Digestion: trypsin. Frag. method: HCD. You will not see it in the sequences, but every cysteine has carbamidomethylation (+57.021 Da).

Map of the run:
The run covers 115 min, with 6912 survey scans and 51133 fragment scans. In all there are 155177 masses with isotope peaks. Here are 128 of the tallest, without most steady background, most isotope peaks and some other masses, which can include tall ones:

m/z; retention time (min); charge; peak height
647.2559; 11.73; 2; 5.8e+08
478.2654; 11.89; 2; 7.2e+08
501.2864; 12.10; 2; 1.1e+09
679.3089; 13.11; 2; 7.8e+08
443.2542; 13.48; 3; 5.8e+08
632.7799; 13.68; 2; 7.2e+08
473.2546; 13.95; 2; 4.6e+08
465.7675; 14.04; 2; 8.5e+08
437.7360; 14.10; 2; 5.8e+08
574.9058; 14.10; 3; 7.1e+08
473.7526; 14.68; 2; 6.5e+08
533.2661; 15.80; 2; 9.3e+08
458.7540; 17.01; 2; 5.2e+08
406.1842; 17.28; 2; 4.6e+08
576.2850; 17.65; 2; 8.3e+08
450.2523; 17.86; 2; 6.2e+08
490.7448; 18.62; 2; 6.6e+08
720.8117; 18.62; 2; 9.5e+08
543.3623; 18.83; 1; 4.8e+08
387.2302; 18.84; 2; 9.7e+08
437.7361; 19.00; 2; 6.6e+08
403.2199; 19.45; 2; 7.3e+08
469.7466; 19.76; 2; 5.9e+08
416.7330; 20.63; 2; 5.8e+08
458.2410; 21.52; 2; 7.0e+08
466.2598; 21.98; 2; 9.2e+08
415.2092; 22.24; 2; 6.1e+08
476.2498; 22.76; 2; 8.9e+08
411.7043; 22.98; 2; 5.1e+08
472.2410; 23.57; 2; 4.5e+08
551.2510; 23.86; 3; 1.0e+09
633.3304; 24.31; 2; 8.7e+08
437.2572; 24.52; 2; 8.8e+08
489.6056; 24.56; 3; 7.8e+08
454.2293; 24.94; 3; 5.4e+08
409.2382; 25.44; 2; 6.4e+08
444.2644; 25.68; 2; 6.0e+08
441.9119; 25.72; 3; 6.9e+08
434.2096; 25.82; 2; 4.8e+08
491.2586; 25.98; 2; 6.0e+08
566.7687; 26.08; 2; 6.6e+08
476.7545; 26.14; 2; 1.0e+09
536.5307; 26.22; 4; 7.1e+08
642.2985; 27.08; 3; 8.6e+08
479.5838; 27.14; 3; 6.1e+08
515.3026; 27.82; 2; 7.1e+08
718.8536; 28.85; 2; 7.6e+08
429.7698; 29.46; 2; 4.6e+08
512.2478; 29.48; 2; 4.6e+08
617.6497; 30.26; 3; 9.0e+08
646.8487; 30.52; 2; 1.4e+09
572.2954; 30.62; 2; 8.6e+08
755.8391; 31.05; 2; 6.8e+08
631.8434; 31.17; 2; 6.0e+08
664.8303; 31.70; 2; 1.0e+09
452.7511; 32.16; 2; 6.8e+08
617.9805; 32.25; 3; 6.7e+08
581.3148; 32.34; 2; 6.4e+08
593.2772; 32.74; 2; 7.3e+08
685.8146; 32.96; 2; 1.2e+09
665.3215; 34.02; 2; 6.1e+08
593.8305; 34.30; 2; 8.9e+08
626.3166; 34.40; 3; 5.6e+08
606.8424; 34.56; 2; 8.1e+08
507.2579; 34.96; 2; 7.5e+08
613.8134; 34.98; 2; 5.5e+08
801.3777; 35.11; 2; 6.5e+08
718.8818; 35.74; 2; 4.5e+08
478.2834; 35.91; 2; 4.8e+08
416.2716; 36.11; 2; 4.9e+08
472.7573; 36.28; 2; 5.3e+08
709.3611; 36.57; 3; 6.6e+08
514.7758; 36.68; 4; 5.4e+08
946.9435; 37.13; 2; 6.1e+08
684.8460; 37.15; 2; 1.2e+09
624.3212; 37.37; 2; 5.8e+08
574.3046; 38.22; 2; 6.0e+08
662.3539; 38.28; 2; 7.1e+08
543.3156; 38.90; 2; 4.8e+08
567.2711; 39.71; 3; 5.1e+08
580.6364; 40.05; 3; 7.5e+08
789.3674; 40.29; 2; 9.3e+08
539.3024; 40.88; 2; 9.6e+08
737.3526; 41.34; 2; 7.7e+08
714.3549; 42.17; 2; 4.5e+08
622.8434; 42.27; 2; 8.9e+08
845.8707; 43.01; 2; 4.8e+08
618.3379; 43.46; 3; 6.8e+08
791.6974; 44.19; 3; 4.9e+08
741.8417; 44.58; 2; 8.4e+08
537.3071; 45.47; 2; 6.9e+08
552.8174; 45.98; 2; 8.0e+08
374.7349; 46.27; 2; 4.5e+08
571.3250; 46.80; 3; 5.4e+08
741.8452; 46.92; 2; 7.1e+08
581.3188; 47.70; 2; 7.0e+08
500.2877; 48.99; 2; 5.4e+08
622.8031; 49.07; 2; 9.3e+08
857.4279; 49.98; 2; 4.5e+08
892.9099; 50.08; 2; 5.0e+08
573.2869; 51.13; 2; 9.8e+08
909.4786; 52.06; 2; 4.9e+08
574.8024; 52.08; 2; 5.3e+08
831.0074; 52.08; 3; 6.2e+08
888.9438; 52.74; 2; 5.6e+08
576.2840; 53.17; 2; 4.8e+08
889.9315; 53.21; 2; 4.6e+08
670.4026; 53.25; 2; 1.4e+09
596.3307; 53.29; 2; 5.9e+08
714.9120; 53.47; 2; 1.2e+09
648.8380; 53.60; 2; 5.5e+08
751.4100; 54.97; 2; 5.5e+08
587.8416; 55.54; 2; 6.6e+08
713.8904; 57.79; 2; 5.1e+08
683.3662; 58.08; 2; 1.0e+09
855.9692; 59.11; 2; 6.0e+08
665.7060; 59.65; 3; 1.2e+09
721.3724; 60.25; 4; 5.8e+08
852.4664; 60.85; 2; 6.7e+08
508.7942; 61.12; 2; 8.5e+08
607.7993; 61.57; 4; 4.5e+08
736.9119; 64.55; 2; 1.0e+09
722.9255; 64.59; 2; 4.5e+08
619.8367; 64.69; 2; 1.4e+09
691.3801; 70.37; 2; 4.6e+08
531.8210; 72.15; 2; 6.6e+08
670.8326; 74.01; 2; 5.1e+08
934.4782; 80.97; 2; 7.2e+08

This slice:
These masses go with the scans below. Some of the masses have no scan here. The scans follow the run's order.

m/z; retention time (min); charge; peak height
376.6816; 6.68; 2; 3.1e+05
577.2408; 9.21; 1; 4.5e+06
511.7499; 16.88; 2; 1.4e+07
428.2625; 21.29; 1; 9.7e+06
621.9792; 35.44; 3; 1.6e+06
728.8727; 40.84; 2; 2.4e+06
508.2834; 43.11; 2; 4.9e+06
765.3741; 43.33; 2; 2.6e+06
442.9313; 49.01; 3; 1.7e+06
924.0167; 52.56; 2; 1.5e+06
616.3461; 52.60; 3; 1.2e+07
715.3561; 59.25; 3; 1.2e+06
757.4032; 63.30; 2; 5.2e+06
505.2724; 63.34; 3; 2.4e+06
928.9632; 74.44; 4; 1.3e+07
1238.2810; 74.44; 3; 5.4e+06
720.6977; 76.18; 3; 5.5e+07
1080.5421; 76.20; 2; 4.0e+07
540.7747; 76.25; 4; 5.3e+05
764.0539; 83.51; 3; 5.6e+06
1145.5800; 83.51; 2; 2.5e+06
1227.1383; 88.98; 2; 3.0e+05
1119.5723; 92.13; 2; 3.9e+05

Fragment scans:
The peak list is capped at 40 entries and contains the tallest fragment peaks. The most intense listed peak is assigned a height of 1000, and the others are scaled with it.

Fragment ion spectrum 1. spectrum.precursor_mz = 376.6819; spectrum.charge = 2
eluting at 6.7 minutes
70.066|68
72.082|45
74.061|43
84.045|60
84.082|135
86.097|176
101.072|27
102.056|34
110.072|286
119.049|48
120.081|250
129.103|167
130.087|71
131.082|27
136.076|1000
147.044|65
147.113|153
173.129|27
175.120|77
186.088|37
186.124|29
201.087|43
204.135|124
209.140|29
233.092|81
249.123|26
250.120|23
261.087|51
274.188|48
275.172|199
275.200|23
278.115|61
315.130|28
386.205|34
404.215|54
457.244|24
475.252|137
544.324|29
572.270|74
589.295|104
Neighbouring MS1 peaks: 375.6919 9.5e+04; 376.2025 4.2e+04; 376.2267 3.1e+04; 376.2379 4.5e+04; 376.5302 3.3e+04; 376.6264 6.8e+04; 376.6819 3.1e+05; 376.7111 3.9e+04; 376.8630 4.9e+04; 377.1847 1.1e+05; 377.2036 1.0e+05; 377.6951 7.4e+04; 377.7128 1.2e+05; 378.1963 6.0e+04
Best hit: YNAEAGK
Certainty: secure, 99%
Peak identities:
147.113: y1
204.135: y2
275.172: y3
404.215: y4
475.252: y5
589.295: y6
278.115: b2
129.103: y1-H2O
130.087: y1-NH3
186.124: y2-H2O
386.205: y4-H2O
457.244: y5-H2O
572.270: y6-NH3
261.087: b2-NH3
250.120: a2
186.088: NA internal
201.087: AE internal
315.130: NAE internal
84.045: E-H2O immonium
84.082: K-NH3 immonium
102.056: E immonium
136.076: Y immonium

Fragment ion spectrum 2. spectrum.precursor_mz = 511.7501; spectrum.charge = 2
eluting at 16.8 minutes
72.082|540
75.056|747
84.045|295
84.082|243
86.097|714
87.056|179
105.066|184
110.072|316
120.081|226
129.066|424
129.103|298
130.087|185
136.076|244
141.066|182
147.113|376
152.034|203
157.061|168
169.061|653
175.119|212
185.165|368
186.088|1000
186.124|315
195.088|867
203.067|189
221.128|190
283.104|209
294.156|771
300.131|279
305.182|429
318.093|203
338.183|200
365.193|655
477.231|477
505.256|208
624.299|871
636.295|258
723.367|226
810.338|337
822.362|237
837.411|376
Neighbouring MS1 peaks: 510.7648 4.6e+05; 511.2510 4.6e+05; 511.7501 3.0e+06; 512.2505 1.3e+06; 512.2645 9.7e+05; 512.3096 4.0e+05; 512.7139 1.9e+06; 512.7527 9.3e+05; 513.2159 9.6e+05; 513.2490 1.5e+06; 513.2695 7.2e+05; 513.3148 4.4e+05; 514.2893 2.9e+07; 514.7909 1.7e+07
Best hit: GQNVFGDGTK
Certainty: secure, 99%
Peak identities:
147.113: y1
305.182: y3
477.231: y5
624.299: y6
723.367: y7
837.411: y8
186.088: b2
300.131: b3
129.103: y1-H2O
130.087: y1-NH3
169.061: b2-NH3
283.104: b3-NH3
72.082: V immonium
84.045: Q-NH3 immonium
84.082: K-NH3 immonium
87.056: N immonium
120.081: F immonium

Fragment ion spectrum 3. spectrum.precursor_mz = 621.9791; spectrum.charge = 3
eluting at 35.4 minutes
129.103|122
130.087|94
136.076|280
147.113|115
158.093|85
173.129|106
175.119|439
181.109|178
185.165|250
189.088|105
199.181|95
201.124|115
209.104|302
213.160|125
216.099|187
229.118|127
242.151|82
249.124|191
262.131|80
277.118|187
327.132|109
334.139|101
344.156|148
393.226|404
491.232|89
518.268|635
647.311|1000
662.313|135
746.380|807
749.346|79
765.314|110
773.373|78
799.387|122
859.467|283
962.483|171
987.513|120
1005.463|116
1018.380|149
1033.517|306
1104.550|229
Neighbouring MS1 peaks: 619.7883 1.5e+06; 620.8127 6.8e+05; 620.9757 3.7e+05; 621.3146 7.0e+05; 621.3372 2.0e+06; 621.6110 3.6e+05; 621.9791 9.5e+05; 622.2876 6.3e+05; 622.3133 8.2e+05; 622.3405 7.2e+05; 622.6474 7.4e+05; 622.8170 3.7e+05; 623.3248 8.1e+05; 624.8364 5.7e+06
Best hit: FEGSLQSQQLVEGQSAR
Certainty: secure, 99%
Peak identities:
175.119: y1
518.268: y5
647.311: y6
746.380: y7
859.467: y8
987.513: y9
277.118: b2
334.139: b3
662.313: b6
749.346: b7
1005.463: b9
158.093: y1-NH3
249.124: a2
173.129: SL-CO internal
185.165: LV-CO internal
201.124: SL internal
213.160: LV internal
216.099: QS internal
229.118: VE internal
242.151: LQ internal
344.156: QSQ internal

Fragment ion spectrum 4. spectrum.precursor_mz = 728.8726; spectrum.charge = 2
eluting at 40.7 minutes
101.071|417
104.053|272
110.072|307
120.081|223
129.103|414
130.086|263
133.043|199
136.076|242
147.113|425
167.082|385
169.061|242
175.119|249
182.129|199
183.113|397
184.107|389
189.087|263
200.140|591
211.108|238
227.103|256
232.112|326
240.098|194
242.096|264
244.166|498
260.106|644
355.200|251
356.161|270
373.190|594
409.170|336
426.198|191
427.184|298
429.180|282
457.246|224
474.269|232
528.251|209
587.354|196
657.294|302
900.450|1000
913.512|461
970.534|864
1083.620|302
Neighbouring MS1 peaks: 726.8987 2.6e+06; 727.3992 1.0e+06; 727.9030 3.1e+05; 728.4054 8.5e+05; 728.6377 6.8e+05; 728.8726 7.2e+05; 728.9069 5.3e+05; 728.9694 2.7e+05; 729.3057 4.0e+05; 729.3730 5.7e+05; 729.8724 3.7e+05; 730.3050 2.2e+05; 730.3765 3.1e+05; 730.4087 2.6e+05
Best hit: QVDTIPEMAVEPK
Certainty: probable, 90%
Peak identities:
147.113: y1
244.166: y2
900.450: y8
129.103: y1-H2O
130.086: y1-NH3
355.200: y3-H2O
211.108: b2-NH3
426.198: b4-H2O
427.184: b4-NH3
101.071: a1
200.140: a2
429.180: PEMA internal
528.251: PEMAV internal
657.294: PEMAVE internal
104.053: M immonium
Looks chimeric with: QMLLGPSAAIQQAK/2 at m/z 728.40, with b2 260.106, b3 373.190, y4 474.269, y5 587.354, y9 913.512, y10 970.534, y11 1083.620

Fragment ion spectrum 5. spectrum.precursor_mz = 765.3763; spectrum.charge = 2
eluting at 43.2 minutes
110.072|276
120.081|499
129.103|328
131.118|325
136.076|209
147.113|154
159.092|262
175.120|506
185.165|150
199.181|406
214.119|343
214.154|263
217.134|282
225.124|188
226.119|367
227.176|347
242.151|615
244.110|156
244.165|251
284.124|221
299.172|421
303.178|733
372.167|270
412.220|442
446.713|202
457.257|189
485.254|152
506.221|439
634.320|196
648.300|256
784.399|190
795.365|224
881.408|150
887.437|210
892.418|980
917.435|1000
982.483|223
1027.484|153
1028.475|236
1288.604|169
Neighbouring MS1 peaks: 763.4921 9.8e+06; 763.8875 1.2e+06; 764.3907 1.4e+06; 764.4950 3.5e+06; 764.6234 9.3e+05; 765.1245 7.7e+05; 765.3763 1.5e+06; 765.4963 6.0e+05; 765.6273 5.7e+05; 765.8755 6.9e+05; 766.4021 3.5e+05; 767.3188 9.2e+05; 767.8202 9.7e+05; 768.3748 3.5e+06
Best hit: IQGWQPGEKPQFD
Certainty: secure, 99%
Peak identities:
506.221: y4
634.320: y5
917.435: y8
1288.604: y11
242.151: b2
299.172: b3
485.254: b4
1027.484: y9-H2O
1028.475: y9-NH3
225.124: b2-NH3
214.154: a2
457.257: a4
284.124: PGE internal
372.167: QGW internal
412.220: PGEK internal
120.081: F immonium
159.092: W immonium

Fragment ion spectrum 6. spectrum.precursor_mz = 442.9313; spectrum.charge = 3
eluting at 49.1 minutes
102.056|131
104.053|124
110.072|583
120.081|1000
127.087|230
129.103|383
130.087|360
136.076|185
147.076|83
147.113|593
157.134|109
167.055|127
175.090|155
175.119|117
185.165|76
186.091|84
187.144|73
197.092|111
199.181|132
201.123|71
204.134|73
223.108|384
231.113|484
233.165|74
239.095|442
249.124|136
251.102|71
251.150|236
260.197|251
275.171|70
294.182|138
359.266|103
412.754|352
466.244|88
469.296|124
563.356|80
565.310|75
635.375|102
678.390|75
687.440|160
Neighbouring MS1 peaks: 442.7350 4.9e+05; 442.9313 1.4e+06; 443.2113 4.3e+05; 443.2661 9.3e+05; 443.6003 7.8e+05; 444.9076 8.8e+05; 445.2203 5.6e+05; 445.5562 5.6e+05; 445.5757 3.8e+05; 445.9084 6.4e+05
Best hit: EFILHNTLVLK
Certainty: secure, 99%
Peak identities:
147.113: y1
260.197: y2
359.266: y3
687.440: y6
412.754: y7(2+)
469.296: y8(2+)
129.103: y1-H2O
130.087: y1-NH3
102.056: a1
249.124: a2
251.150: LH internal
466.244: LHNT internal
110.072: H immonium
120.081: F immonium

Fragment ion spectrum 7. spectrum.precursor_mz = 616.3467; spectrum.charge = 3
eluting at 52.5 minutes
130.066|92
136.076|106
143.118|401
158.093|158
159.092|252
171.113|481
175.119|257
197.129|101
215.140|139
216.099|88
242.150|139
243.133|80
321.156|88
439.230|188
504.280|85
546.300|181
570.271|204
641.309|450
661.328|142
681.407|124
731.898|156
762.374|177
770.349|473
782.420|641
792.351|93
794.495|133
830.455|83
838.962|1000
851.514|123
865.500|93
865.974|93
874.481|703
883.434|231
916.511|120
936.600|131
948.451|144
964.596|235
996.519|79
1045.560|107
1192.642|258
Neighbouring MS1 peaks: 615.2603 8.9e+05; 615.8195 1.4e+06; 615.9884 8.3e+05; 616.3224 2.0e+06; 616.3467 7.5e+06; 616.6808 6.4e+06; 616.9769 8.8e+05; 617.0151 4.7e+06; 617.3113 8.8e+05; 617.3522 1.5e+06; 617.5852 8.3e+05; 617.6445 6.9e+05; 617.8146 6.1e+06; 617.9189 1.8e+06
Best hit: VALTNRPVLIEAMTYR
Certainty: secure, 99%
Peak identities:
175.119: y1
439.230: y3
570.271: y4
641.309: y5
321.156: y5(2+)
770.349: y6
883.434: y7
996.519: y8
1192.642: y10
731.898: y12(2+)
782.420: y13(2+)
838.962: y14(2+)
874.481: y15(2+)
171.113: b2
851.514: b8
964.596: b9
158.093: y1-NH3
830.455: y14-NH3(2+)
865.974: y15-NH3(2+)
143.118: a2
936.600: a9
197.129: PV internal
215.140: LT internal
216.099: TN internal
243.133: IE internal
136.076: Y immonium
Looks chimeric with: LQSQVTLQWTDGNTVR/3 at m/z 615.99, with b2 242.150, y5 546.300, y6 661.328, y7 762.374, y8 948.451

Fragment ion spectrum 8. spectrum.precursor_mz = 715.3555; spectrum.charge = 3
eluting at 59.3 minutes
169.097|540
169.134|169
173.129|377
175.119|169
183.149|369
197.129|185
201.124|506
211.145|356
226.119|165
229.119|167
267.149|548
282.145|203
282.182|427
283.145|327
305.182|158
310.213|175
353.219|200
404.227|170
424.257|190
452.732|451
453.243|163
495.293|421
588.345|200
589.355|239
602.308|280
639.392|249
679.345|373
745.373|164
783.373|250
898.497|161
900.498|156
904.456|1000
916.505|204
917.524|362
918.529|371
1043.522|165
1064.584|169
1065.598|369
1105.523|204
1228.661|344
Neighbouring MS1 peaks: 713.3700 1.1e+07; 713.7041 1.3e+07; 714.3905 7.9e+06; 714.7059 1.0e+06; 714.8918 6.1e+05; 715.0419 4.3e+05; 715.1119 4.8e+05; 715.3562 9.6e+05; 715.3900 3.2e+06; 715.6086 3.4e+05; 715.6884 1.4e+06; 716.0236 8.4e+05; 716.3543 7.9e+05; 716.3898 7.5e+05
Best hit: FFPLAAAAYSSNPQTCLSAK
Certainty: uncertain, 60%
Alternatives: other [uncertain, 40%]
Peak identities:
305.182: y3
679.345: y6
904.456: y8
452.732: y8(2+)
1105.523: y10
201.124: y2-NH3
267.149: a2
282.182: PLA internal
353.219: PLAA internal
424.257: PLAAA internal
495.293: PLAAAA internal

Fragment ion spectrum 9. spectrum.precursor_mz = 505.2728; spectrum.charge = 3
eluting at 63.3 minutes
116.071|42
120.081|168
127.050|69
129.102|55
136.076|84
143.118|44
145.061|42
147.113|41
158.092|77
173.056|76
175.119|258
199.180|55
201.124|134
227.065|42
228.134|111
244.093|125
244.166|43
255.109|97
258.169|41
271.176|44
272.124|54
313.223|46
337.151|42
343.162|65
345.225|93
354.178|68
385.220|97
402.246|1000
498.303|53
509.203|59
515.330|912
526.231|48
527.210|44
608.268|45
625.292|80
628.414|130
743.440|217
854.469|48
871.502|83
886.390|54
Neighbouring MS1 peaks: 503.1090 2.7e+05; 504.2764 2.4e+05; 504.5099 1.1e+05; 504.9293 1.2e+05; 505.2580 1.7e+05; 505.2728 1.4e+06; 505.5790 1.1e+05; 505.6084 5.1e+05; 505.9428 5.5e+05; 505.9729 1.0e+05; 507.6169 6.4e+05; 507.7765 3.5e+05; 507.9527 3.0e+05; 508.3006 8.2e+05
Best hit: GDVNGTVQDILGGIR
Certainty: secure, 99%
Peak identities:
175.119: y1
345.225: y3
402.246: y4
515.330: y5
258.169: y5(2+)
628.414: y6
743.440: y7
871.502: y8
173.056: b2
272.124: b3
886.390: b9
158.092: y1-NH3
271.176: y2-NH3
385.220: y4-NH3
498.303: y5-NH3
854.469: y8-NH3
526.231: b6-H2O
527.210: b6-NH3
625.292: b7-H2O
145.061: a2
201.124: TV internal
228.134: VQ internal
244.093: QD internal
343.162: VQD internal

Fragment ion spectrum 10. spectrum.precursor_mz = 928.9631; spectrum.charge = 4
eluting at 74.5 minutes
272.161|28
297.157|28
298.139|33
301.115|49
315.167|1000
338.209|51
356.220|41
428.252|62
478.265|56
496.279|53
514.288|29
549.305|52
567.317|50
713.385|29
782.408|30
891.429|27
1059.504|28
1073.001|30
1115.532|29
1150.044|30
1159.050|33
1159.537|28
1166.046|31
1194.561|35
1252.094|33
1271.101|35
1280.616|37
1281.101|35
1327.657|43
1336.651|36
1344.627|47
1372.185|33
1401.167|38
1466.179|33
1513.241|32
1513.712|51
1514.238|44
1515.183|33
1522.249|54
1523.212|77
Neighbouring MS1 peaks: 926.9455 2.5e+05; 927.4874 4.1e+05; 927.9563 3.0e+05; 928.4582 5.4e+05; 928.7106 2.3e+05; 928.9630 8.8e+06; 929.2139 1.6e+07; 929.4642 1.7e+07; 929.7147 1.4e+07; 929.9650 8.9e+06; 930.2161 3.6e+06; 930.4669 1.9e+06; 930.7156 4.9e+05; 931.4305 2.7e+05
Best hit: EILGTAQSVGCTIDGQHPHDIIESIANGEIEIPAQ
Certainty: probable, 90%
Peak identities:
315.167: y3
428.252: y4
356.220: b3
514.288: b5
713.385: b7
1115.532: b21(2+)
1336.651: b25(2+)
891.429: b25(3+)
1372.185: b26(2+)
1522.249: b29(2+)
297.157: y3-H2O
298.139: y3-NH3
338.209: b3-H2O
496.279: b5-H2O
567.317: b6-H2O
782.408: b8-H2O
1271.101: b24-H2O(2+)
1327.657: b25-H2O(2+)
1513.241: b29-H2O(2+)
1513.712: b29-NH3(2+)
272.161: LGT internal
301.115: DGQ internal

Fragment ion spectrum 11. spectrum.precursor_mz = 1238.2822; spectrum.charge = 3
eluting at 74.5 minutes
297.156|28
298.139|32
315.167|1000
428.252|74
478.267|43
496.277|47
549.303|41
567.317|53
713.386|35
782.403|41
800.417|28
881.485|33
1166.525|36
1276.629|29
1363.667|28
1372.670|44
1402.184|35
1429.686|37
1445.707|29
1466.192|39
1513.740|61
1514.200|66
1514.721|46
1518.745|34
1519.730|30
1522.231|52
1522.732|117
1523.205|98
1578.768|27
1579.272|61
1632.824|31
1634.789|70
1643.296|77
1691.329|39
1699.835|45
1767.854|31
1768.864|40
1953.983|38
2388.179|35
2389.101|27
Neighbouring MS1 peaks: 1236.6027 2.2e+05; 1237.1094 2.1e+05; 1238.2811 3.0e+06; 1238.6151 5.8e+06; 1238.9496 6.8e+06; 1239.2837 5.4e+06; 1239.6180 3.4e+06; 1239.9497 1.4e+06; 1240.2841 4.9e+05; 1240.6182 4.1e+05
The same neutral mass as scan 10, in a different charge state and at about the same time. The peaks in common include scan 10's b7, b29(2+), y3 and y4.
Best hit: EILGTAQSVGCTIDGQHPHDIIESIANGEIEIPAQ
Certainty: uncertain, 60%
Alternatives: other [uncertain, 40%]
Peak identities:
315.167: y3
428.252: y4
713.386: b7
800.417: b8
1445.707: b14
1767.854: b17
1522.231: b29(2+)
1578.768: b30(2+)
1643.296: b31(2+)
1699.835: b32(2+)
297.156: y3-H2O
298.139: y3-NH3
496.277: b5-H2O
567.317: b6-H2O
782.403: b8-H2O
881.485: b9-H2O
1363.667: b26-NH3(2+)
1634.789: b31-NH3(2+)
1691.329: b32-NH3(2+)
1522.732: b29(2+) isotope
1579.272: b30(2+) isotope
1768.864: b17 isotope

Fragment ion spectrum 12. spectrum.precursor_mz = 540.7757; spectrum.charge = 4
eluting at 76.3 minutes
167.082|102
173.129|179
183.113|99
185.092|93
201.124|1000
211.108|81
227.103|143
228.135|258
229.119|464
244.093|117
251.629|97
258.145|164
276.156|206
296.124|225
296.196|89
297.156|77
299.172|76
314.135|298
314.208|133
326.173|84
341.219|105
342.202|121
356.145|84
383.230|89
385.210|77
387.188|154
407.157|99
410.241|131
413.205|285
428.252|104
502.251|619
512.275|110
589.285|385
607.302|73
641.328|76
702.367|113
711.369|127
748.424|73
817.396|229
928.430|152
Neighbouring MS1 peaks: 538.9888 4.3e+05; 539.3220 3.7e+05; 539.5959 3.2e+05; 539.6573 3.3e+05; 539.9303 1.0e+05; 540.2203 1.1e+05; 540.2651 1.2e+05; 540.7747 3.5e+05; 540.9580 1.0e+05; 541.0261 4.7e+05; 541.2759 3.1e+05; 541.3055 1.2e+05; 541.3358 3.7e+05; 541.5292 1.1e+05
Best hit: DLLPSEVVQAYQDLSPEEK
Certainty: probable, 90%
Peak identities:
276.156: y2
502.251: y4
251.629: y4(2+)
589.285: y5
702.367: y6
817.396: y7
229.119: b2
342.202: b3
258.145: y2-H2O
387.188: y3-H2O
928.430: y8-NH3
211.108: b2-H2O
201.124: a2
314.208: a3
167.082: PS-H2O internal
185.092: PS internal
227.103: PE internal
228.135: VQ internal
244.093: QD internal
296.124: PSE-H2O internal
299.172: VQA internal
314.135: PSE internal
356.145: PEE internal
407.157: YQD internal
413.205: PSEV internal
512.275: PSEVV internal

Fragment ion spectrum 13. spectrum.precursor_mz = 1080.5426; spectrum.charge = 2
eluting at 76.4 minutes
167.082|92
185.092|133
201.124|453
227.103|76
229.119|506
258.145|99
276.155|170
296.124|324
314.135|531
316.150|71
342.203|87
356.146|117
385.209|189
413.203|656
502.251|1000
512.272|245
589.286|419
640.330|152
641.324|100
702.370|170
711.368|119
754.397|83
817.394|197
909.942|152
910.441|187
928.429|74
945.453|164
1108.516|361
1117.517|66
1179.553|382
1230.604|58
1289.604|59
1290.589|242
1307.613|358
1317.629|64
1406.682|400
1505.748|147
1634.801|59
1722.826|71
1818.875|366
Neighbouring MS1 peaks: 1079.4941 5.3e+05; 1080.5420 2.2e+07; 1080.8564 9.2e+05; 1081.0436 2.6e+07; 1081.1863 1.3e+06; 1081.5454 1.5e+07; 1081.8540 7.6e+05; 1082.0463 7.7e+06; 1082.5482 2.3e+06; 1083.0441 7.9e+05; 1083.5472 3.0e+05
The same neutral mass as scan 12, in a different charge state and at about the same time. Shared peaks include scan 12's b2, b3, y2, y4, y5, y6 and y7.
Best hit: DLLPSEVVQAYQDLSPEEK
Certainty: secure, 99%
Peak identities:
276.155: y2
502.251: y4
589.286: y5
702.370: y6
817.394: y7
945.453: y8
1108.516: y9
1179.553: y10
1307.613: y11
1406.682: y12
1505.748: y13
1634.801: y14
1818.875: y16
909.942: y16(2+)
229.119: b2
342.203: b3
754.397: b7
258.145: y2-H2O
928.429: y8-NH3
1289.604: y11-H2O
1290.589: y11-NH3
201.124: a2
167.082: PS-H2O internal
185.092: PS internal
227.103: PE internal
296.124: PSE-H2O internal
314.135: PSE internal
316.150: SEV internal
356.146: PEE internal
413.203: PSEV internal
512.272: PSEVV internal
640.330: PSEVVQ internal
910.441: y16(2+) isotope

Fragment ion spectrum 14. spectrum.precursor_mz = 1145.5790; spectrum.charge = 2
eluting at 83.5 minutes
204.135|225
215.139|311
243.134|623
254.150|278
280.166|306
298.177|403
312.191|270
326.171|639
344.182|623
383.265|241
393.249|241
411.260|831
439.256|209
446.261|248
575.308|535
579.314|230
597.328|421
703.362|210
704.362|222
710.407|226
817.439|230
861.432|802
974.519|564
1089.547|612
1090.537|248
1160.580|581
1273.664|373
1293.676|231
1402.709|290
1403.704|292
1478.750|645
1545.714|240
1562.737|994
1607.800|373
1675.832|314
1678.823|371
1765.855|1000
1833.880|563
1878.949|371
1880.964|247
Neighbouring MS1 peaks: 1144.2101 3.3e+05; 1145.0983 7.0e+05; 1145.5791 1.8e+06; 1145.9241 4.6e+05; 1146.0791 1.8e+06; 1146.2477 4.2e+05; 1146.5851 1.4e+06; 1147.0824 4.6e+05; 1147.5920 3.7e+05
Best hit: LETIGTICELADLGTQELEGK
Certainty: secure, 99%
Peak identities:
204.135: y2
446.261: y4
575.308: y5
703.362: y6
861.432: y8
974.519: y9
1089.547: y10
1160.580: y11
1273.664: y12
1402.709: y13
1562.737: y14
1675.832: y15
1833.880: y17
243.134: b2
344.182: b3
1545.714: y14-NH3
326.171: b3-H2O
439.256: b4-H2O
597.328: b6-H2O
710.407: b7-H2O
215.139: a2
1403.704: y13 isotope

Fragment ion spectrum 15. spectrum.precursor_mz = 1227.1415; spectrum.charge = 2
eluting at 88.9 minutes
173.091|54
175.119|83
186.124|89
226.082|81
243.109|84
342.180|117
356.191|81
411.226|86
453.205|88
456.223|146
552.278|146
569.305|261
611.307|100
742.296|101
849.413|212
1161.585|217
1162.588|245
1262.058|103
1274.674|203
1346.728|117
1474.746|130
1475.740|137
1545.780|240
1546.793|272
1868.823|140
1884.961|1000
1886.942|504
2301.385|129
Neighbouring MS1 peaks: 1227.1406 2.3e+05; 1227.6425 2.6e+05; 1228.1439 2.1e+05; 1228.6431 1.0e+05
Best hit: NVQNLPEIAEAIAQIANTTSAER
Certainty: probable, 85%
Alternatives: other [outside chance, 15%]
Peak identities:
175.119: y1
849.413: y8
1161.585: y11
1274.674: y12
1474.746: y14
1545.780: y15
1884.961: y18
342.180: b3
456.223: b4
569.305: b5
552.278: b5-NH3
1162.588: b11-NH3
186.124: a2
243.109: QN internal
356.191: QNL internal
411.226: PEIA internal
611.307: PEIAEA internal
1475.740: y14 isotope
1546.793: y15 isotope

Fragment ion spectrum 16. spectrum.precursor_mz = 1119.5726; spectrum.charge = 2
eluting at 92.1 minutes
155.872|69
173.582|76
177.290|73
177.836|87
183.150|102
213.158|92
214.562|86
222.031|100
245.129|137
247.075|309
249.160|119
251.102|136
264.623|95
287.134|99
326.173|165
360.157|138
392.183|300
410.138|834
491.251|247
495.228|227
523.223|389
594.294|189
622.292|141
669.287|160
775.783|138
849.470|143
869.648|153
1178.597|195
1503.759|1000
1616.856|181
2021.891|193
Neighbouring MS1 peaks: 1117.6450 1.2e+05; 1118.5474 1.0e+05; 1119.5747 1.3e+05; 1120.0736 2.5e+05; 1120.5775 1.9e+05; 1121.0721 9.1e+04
Best hit: not identified

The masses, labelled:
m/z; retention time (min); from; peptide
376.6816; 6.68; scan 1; YNAEAGK
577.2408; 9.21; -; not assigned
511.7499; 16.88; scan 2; GQNVFGDGTK
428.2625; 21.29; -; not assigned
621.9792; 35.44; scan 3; FEGSLQSQQLVEGQSAR
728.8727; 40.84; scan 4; QVDTIPEMAVEPK
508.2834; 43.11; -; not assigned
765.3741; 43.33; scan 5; IQGWQPGEKPQFD
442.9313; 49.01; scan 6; EFILHNTLVLK
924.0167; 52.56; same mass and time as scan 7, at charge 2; VALTNRPVLIEAMTYR
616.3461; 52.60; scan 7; VALTNRPVLIEAMTYR
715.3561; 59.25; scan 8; FFPLAAAAYSSNPQTCLSAK (uncertain)
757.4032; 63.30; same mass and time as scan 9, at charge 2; GDVNGTVQDILGGIR
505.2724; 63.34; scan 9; GDVNGTVQDILGGIR
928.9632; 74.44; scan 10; EILGTAQSVGCTIDGQHPHDIIESIANGEIEIPAQ
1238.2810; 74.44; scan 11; EILGTAQSVGCTIDGQHPHDIIESIANGEIEIPAQ (uncertain)
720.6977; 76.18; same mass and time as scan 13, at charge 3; DLLPSEVVQAYQDLSPEEK
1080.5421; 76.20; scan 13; DLLPSEVVQAYQDLSPEEK
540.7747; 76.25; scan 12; DLLPSEVVQAYQDLSPEEK
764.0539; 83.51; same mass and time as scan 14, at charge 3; LETIGTICELADLGTQELEGK
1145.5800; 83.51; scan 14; LETIGTICELADLGTQELEGK
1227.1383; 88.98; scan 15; NVQNLPEIAEAIAQIANTTSAER
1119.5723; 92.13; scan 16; not assigned